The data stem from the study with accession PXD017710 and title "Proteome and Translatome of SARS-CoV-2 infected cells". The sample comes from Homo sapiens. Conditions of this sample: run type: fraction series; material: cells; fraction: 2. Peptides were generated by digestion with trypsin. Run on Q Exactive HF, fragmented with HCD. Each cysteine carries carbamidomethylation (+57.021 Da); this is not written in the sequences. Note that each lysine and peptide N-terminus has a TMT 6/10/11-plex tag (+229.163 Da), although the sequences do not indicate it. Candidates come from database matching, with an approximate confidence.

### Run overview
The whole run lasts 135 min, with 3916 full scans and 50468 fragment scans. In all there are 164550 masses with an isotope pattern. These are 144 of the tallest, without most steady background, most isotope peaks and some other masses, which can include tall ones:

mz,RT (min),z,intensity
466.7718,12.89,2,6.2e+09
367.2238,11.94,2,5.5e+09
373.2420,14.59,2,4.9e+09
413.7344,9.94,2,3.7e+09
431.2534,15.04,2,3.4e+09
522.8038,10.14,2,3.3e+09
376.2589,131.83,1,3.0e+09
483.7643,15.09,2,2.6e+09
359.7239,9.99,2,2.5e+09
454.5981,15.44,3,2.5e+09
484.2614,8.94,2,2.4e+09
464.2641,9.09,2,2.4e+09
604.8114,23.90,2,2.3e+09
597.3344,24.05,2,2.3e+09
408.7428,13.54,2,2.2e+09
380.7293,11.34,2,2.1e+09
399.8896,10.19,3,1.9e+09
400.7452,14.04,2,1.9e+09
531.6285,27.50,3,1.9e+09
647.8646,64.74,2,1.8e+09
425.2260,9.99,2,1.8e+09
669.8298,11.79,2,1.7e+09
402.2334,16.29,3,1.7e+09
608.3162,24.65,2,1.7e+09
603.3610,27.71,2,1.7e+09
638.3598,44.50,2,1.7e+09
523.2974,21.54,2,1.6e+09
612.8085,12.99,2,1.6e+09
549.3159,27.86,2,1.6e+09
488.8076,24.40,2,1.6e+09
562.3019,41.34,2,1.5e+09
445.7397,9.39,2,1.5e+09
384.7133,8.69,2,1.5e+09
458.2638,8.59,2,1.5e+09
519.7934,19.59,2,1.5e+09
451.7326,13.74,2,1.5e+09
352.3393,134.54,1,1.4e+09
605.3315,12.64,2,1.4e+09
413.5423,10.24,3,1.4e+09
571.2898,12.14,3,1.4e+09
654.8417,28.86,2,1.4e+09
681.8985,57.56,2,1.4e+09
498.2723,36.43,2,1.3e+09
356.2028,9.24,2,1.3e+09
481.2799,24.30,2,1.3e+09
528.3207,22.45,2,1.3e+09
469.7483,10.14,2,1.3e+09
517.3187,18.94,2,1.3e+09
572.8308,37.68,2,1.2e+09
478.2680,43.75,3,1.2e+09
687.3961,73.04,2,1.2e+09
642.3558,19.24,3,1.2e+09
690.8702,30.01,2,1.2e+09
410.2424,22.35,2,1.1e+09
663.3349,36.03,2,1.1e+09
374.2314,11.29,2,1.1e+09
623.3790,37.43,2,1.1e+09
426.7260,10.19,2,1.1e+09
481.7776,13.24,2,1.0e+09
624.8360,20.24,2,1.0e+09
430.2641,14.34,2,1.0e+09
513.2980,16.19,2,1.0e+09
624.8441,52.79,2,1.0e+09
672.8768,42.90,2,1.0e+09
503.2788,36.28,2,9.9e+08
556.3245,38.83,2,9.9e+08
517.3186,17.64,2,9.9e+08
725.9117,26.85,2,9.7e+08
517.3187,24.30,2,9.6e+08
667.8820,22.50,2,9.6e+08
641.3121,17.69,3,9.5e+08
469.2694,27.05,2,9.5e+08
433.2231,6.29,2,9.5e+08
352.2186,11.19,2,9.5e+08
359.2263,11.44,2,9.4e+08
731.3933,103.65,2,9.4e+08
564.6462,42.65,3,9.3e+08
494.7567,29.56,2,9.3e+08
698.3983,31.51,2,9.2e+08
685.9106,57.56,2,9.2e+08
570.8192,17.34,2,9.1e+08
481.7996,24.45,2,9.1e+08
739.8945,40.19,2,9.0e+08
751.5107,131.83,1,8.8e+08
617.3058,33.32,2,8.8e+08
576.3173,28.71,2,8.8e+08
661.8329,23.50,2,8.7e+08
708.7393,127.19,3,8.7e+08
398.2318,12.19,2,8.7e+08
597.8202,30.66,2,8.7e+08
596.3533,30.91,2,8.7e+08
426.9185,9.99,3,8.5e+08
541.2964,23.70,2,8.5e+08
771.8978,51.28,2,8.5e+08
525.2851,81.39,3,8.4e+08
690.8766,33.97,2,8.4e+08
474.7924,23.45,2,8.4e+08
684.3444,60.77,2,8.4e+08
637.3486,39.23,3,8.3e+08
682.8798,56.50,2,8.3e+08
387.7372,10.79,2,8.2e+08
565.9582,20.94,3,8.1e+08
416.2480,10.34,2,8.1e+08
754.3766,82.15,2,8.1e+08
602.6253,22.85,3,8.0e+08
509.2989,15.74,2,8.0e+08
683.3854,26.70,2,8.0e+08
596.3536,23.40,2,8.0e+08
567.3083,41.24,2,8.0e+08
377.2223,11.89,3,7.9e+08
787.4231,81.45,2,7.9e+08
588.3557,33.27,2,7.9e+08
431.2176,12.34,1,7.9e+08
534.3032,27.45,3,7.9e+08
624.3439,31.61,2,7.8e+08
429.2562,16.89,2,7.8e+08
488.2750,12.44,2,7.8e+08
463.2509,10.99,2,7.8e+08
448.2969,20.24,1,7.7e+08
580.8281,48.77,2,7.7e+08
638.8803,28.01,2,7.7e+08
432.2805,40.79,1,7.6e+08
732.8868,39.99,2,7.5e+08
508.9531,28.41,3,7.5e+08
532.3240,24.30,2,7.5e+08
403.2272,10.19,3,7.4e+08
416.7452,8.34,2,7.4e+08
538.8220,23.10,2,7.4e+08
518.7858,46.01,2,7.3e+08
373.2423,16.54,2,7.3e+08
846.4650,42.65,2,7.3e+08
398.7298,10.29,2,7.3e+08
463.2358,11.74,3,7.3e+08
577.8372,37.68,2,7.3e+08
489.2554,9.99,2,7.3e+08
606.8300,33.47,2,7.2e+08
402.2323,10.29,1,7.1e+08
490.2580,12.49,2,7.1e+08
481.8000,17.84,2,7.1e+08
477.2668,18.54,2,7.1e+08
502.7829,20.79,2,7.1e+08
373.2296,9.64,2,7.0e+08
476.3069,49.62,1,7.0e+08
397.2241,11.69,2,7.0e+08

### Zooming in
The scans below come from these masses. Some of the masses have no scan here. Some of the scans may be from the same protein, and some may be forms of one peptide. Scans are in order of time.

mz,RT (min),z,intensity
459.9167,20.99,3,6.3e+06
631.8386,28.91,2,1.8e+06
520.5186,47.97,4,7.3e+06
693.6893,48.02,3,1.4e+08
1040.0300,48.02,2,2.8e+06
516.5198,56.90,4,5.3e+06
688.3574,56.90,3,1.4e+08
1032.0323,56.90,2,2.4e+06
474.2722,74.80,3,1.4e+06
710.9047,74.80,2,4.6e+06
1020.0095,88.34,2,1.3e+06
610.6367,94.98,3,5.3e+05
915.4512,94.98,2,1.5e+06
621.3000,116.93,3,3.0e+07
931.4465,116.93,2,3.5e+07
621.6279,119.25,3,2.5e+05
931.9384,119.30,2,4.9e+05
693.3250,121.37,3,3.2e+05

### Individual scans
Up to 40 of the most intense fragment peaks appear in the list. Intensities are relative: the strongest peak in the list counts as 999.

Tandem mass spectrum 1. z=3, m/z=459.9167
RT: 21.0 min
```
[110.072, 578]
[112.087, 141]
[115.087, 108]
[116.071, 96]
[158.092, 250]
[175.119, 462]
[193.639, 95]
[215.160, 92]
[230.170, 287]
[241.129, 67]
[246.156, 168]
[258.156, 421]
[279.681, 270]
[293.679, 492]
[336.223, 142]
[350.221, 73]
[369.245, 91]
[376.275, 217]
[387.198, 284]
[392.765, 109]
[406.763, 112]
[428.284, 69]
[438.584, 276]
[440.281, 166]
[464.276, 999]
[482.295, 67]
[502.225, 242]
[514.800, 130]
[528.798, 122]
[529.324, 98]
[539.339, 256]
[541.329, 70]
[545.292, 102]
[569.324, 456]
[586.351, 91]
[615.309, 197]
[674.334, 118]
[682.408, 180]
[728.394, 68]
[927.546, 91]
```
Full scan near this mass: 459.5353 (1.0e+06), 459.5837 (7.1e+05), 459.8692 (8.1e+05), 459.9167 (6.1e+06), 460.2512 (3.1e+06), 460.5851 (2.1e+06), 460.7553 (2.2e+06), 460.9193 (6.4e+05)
Ions assigned: y1 (175.119), b1++ (193.639), b3 (586.351), b3++ (293.679), b4++ (350.221), b5++ (406.763), b6 (927.546), b6++ (464.276), b7++ (528.798), y1-NH3 (158.092), y2-CH4SO (258.156), y3-CH4SO (387.198), y4-CH4SO (502.225), y5-CH4SO (615.309), y6-CH4SO (728.394), b2-NH3 (440.281), b3-NH3 (569.324), b4-NH3 (682.408), precursor-CH4SO+++ (438.584), R-NH3 immonium (112.087), cleaved tag (230.170)
Putative peptide: RAEILDEM[Oxidation]R, 99%

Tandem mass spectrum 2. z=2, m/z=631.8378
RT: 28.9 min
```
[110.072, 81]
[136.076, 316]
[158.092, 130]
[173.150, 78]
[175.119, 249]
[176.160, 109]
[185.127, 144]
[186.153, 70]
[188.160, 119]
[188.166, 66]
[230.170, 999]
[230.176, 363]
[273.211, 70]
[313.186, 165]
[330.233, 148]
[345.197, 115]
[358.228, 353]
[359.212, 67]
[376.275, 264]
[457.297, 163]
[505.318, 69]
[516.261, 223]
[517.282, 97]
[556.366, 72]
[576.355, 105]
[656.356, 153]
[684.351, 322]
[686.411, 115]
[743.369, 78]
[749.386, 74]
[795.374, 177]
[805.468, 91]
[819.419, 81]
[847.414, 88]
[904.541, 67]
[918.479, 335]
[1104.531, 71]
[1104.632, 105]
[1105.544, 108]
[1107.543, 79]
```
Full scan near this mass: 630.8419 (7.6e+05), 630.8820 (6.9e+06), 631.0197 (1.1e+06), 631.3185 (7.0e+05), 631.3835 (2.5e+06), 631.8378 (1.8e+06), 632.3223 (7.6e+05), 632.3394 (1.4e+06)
Ions assigned: y1 (175.119), y9 (918.479), b1 (345.197), b4 (516.261), b6 (684.351), b7 (847.414), y1-NH3 (158.092), a6 (656.356), a7 (819.419), Y immonium (136.076), cleaved tag (230.170)
Putative peptide: N[Deamidated]GGGPAYQLR, 99%

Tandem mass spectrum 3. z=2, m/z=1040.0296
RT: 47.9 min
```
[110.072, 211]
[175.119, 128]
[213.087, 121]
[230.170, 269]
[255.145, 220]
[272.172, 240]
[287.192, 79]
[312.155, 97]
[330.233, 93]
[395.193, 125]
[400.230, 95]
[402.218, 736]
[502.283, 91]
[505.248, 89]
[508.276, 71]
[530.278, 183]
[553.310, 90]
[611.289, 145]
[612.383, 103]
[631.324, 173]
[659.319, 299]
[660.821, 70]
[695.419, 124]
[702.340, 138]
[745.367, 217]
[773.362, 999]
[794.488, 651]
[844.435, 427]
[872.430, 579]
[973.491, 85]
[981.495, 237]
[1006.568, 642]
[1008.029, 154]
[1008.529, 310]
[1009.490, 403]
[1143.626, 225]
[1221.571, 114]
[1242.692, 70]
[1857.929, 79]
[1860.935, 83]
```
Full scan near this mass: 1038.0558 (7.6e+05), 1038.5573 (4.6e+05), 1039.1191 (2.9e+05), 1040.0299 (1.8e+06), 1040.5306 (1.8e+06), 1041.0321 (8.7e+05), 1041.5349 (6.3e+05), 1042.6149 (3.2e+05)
Ions assigned: y1 (175.119), y2 (272.172), y3 (400.230), y5 (612.383), b1 (287.192), b2 (402.218), b3 (530.278), b4 (659.319), b5 (773.362), b6 (872.430), b7 (1009.490), b9 (1221.571), b9++ (611.289), b10++ (660.821), y2-NH3 (255.145), y6-CH4SO (695.419), y7-CH4SO (794.488), y9-CH4SO (1006.568), y10-CH4SO (1143.626), y11-CH4SO (1242.692), a3 (502.283), a4 (631.324), a5 (745.367), a6 (844.435), a7 (981.495), precursor-CH4SO++ (1008.029), int. PD (213.087), int. PDV (312.155), H immonium (110.072), cleaved tag (230.170), precursor-CH4SO++ M+1 (1008.529)
Putative peptide: GDQENVHPDVM[Oxidation]LVQPR, 99%

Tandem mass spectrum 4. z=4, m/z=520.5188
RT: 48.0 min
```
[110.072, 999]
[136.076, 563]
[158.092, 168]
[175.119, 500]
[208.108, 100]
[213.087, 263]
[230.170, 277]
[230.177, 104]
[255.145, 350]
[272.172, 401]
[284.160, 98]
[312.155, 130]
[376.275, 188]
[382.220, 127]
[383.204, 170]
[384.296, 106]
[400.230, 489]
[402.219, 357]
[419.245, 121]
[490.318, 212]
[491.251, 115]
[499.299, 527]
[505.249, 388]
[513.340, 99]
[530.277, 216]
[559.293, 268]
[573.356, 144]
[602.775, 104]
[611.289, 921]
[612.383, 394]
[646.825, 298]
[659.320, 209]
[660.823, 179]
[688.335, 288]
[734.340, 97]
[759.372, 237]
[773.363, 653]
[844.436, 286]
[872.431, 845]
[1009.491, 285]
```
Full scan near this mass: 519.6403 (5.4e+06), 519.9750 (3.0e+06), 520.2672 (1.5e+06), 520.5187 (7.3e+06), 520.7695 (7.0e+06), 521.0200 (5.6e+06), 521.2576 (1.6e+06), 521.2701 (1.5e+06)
Same neutral mass as scan 3, at another charge and at about the same time. Shared peaks include that scan's b6, b7, b9++, b10++, y1, y2, y3 and y5.
Ions assigned: y1 (175.119), y2 (272.172), y3 (400.230), y4 (499.299), y5 (612.383), b2 (402.219), b3 (530.277), b4 (659.320), b5 (773.363), b6 (872.431), b7 (1009.491), b7++ (505.249), b9++ (611.289), b10++ (660.823), b11++ (734.340), y1-NH3 (158.092), y2-NH3 (255.145), y3-H2O (382.220), y3-NH3 (383.204), b9-NH3++ (602.775), a6 (844.436), int. PD (213.087), int. PDV (312.155), H immonium (110.072), cleaved tag (230.170)
Putative peptide: GDQENVHPDVM[Oxidation]LVQPR, 99%

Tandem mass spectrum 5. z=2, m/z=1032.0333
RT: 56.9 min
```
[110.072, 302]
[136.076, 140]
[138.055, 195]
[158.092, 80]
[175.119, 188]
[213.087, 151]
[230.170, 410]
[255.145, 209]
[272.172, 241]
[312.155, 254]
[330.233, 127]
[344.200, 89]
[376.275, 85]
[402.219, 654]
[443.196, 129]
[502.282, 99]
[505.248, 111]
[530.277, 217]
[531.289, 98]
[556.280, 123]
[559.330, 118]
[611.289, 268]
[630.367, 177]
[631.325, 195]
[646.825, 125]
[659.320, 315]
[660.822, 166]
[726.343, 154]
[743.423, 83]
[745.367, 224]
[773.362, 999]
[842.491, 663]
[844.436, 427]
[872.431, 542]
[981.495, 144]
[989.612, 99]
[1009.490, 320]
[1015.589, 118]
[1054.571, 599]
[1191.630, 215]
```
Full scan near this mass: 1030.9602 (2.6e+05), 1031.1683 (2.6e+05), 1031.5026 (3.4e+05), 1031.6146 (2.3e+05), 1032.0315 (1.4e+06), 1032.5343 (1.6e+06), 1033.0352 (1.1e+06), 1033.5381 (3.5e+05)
Compared with scan 3, this peptide measures about 15.99 Da lighter. Shared peaks include that scan's b4, b5, b6, b7, b9++, b10++, y1 and y2.
Ions assigned: y1 (175.119), y2 (272.172), y6 (743.423), y7 (842.491), y9 (1054.571), y10 (1191.630), b2 (402.219), b3 (530.277), b4 (659.320), b5 (773.362), b6 (872.431), b7 (1009.490), b9++ (611.289), b10++ (660.822), b11++ (726.343), y1-NH3 (158.092), y2-NH3 (255.145), a3 (502.282), a4 (631.325), a5 (745.367), a6 (844.436), a7 (981.495), int. PD (213.087), int. PDV (312.155), int. VML (344.200), int. PDVM (443.196), int. PDVML (556.280), H immonium (110.072), cleaved tag (230.170)
Putative peptide: GDQENVHPDVMLVQPR, 99%

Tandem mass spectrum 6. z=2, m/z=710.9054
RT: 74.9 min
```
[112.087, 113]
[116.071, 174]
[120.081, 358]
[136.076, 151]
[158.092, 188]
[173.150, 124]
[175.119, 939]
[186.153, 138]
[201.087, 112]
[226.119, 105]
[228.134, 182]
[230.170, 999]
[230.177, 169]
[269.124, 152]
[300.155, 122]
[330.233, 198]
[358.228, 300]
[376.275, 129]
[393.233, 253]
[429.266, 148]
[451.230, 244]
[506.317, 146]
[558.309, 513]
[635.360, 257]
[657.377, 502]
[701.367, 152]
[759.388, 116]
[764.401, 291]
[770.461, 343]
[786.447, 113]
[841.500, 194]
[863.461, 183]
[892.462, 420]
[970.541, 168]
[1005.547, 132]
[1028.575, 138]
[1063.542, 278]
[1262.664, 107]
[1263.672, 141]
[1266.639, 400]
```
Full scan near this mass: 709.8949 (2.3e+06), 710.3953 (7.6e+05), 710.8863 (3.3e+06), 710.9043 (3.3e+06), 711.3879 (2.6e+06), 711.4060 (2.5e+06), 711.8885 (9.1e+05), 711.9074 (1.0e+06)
Ions assigned: y1 (175.119), y6 (786.447), y8 (1028.575), b1 (393.233), b2 (506.317), b3 (635.360), b4 (764.401), b5 (892.462), b6 (1005.547), y1-NH3 (158.092), R-NH3 immonium (112.087), Y immonium (136.076), cleaved tag (230.170)
Putative peptide: YIEEQLLQR, 99%

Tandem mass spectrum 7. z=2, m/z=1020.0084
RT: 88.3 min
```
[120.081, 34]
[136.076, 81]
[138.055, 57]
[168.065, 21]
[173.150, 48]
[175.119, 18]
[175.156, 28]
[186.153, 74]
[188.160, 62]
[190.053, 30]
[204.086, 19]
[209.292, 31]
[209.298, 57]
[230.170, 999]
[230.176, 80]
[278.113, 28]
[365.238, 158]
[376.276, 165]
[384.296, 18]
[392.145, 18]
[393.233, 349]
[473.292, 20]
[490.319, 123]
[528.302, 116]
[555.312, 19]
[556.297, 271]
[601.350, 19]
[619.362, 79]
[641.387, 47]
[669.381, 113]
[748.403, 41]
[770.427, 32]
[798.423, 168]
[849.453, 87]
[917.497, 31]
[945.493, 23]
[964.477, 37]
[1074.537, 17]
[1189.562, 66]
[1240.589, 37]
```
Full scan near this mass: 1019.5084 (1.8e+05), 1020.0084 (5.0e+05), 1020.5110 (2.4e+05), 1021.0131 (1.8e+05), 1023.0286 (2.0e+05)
Ions assigned: y1 (376.276), y2 (490.319), y3 (619.362), y4 (748.403), y5 (849.453), y6 (964.477), y8 (1240.589), b1 (393.233), b2 (556.297), b3 (669.381), b4 (798.423), b5 (945.493), b6 (1074.537), b7 (1189.562), y2-NH3 (473.292), y3-H2O (601.350), a1 (365.238), a2 (528.302), a3 (641.387), a4 (770.427), a5 (917.497), int. FED (392.145), F immonium (120.081), Y immonium (136.076), cleaved tag (230.170)
Putative peptide: YYLEFEDTEENK at M+1, 99%

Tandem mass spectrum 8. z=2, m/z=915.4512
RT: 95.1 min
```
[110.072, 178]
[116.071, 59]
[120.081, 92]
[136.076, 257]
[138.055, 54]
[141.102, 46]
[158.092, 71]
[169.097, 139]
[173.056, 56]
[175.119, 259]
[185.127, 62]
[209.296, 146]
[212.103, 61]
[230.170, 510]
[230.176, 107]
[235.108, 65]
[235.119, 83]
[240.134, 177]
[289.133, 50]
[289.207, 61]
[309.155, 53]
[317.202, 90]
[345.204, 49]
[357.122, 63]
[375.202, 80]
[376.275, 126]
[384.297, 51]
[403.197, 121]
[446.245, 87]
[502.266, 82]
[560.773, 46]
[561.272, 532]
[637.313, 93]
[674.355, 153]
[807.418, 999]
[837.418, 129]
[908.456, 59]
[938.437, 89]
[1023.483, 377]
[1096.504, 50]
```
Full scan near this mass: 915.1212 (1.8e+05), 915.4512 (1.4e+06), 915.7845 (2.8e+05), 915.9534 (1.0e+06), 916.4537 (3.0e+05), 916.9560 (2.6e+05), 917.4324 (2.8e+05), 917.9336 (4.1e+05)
Ions assigned: y1 (175.119), y7 (807.418), b1 (317.202), b2 (446.245), b3 (561.272), b4 (674.355), b5 (837.418), b6 (908.456), b7 (1023.483), y1-NH3 (158.092), y2-NH3 (289.133), a1 (289.207), int. PA-CO (141.102), int. PA (169.097), int. YA (235.108), int. PAA (240.134), int. PAAY (403.197), int. PAAYV (502.266), Y immonium (136.076), cleaved tag (230.170)
Putative peptide: SEDIYADPAAYVMR, 99%

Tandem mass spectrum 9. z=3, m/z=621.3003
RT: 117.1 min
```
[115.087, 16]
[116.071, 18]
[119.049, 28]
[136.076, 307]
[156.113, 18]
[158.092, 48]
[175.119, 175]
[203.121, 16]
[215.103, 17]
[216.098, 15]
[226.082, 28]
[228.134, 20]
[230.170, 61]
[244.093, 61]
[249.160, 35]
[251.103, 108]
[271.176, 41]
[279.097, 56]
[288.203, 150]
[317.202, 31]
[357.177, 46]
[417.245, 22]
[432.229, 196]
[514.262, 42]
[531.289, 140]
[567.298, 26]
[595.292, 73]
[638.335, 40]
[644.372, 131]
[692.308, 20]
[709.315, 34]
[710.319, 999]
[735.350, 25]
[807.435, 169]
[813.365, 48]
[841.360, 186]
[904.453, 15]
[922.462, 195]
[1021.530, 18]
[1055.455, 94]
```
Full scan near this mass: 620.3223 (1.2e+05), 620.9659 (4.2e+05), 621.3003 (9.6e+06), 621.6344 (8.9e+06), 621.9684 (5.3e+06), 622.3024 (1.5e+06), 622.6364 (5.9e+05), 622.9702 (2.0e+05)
Ions assigned: y1 (175.119), y2 (288.203), y3 (417.245), y4 (531.289), y5 (644.372), y6 (807.435), y7 (922.462), y8 (1021.530), b1 (317.202), b2 (432.229), b3 (595.292), b4 (710.319), b5 (841.360), b7 (1055.455), y1-NH3 (158.092), y2-NH3 (271.176), y4-NH3 (514.262), y7-H2O (904.453), b4-H2O (692.308), a3 (567.298), a5 (813.365), int. VD (215.103), int. NE-CO (216.098), int. NE-H2O (226.082), int. LN (228.134), int. NE (244.093), int. DY-CO (251.103), int. DY (279.097), int. LNE (357.177), Y immonium (136.076), cleaved tag (230.170)
Putative peptide: SDYDMVDYLNELR, 99%

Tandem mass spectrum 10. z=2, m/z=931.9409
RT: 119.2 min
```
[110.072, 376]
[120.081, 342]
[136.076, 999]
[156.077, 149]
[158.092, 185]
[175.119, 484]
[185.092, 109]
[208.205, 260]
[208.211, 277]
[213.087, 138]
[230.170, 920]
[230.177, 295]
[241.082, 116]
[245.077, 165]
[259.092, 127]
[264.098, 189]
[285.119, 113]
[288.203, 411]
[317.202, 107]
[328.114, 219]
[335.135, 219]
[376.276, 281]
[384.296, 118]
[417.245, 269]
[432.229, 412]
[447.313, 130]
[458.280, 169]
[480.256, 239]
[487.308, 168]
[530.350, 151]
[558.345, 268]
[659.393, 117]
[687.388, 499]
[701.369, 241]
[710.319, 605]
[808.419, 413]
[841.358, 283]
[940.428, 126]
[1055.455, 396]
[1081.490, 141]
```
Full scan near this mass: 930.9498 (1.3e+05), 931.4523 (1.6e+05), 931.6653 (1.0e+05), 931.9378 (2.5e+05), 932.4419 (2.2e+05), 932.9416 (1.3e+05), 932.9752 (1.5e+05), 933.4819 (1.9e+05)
Relative to scan 9, this peptide measures about 0.99 Da heavier. Recurring here: that scan's b1, b2, b4, b5, b7, y1, y2 and y3. Moved by the same mass: that scan's y6 to 808.419.
Ions assigned: y1 (175.119), y2 (288.203), y3 (417.245), y6 (808.419), b1 (317.202), b2 (432.229), b4 (710.319), b5 (841.358), b6 (940.428), b7 (1055.455), y1-NH3 (158.092), int. N[Deamidated]E (245.077), Y immonium (136.076), cleaved tag (230.170)
Putative peptide: SDYDMVDYLN[Deamidated]ELR, 95%

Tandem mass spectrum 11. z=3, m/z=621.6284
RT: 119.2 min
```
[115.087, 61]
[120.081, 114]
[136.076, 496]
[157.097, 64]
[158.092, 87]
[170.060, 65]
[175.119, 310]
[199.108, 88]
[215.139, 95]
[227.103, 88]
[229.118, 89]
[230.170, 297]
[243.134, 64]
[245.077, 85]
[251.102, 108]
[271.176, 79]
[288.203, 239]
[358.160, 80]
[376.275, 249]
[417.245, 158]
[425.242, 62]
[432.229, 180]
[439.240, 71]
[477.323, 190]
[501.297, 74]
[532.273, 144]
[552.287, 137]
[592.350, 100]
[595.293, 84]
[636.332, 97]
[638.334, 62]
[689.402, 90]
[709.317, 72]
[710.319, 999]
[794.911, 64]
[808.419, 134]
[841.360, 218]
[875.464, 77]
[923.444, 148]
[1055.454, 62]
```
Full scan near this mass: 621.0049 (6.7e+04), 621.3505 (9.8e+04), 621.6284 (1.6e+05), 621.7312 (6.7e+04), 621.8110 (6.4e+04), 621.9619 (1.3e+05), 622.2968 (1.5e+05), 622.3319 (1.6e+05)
Same neutral mass as scan 10, at another charge and at about the same time. Shared peaks include scan 10's b2, b4, b5, b7, y1, y2, y3 and y6.
Ions assigned: y1 (175.119), y2 (288.203), y3 (417.245), y4 (532.273), y6 (808.419), y7 (923.444), b2 (432.229), b3 (595.293), b4 (710.319), b5 (841.360), b7 (1055.454), y1-NH3 (158.092), y2-NH3 (271.176), int. EL-CO (215.139), int. LN[Deamidated] (229.118), int. EL (243.134), int. N[Deamidated]E (245.077), int. LN[Deamidated]E (358.160), Y immonium (136.076), cleaved tag (230.170)
Putative peptide: SDYDMVDYLN[Deamidated]ELR, 99%

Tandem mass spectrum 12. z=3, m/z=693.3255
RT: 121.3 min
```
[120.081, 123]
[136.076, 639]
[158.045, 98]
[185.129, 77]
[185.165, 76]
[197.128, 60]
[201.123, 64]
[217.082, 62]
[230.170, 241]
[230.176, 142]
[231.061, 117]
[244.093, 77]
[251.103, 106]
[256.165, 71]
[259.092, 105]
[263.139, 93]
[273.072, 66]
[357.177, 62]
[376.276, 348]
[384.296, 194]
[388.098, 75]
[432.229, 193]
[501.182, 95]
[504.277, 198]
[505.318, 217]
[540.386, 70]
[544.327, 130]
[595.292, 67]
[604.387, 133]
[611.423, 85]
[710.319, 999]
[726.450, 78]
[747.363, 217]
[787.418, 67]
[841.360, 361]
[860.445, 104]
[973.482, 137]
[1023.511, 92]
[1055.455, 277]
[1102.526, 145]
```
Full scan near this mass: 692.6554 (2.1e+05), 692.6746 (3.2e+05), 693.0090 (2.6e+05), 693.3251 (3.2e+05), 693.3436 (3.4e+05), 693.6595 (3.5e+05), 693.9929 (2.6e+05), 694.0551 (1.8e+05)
Compared with scan 9, the neutral mass is about 216.08 Da heavier. Recurring here: that scan's b2, b3, b4, b5 and b7. Moved by the same mass: that scan's y2 to 504.277 (y4 here), y4 to 747.363 (y6 here), y5 to 860.445 (y7 here), y6 to 1023.511 (y8 here).
Ions assigned: y4 (504.277), y6 (747.363), y7 (860.445), y8 (1023.511), b2 (432.229), b3 (595.292), b4 (710.319), b5 (841.360), b7 (1055.455), y2-H2O (217.082), int. NE (244.093), int. LNE (357.177), Y immonium (136.076), cleaved tag (230.170)
Putative peptide: SDYDMVDYLNELRES, 99%

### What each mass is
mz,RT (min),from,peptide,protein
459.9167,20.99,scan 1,RAEILDEM[Oxidation]R,OAS3
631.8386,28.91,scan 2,N[Deamidated]GGGPAYQLR,PLEKHA6
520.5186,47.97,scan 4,GDQENVHPDVM[Oxidation]LVQPR,KPNB1
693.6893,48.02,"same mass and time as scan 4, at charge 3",GDQENVHPDVM[Oxidation]LVQPR,KPNB1
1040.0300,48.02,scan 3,GDQENVHPDVM[Oxidation]LVQPR,KPNB1
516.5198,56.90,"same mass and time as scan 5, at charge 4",GDQENVHPDVMLVQPR,KPNB1
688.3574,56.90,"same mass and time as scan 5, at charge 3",GDQENVHPDVMLVQPR,KPNB1
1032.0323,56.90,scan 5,GDQENVHPDVMLVQPR,KPNB1
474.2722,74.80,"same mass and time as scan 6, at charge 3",YIEEQLLQR,ARL2BP
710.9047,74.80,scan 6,YIEEQLLQR,ARL2BP
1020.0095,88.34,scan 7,YYLEFEDTEENK at M+1,ARL2BP
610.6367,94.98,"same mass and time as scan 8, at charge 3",SEDIYADPAAYVMR,PLEKHA6
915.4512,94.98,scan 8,SEDIYADPAAYVMR,PLEKHA6
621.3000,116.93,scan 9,SDYDMVDYLNELR,KPNB1
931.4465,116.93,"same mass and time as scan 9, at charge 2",SDYDMVDYLNELR,KPNB1
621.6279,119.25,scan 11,SDYDMVDYLN[Deamidated]ELR,KPNB1
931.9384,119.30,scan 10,SDYDMVDYLN[Deamidated]ELR,KPNB1
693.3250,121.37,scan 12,SDYDMVDYLNELRES,KPNB1

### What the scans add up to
- Scans 2 and 8: 2 peptides of Pleckstrin homology domain-containing family A member 6 (PLEKHA6, Q9Y2H5). These scans cover residues 398-407 and 488-501 of its 1048 residues.
- Scans 3, 4, 5, 9, 10, 11 and 12: 3 peptides of Importin subunit beta-1 (KPNB1, Q14974). These scans cover residues 750-764 and 778-793 of its 876 residues.
- Scans 6 and 7: 2 peptides of ADP-ribosylation factor-like protein 2-binding protein (ARL2BP, Q9Y2Y0). These scans cover residues 48-59 and 76-84 of its 163 residues.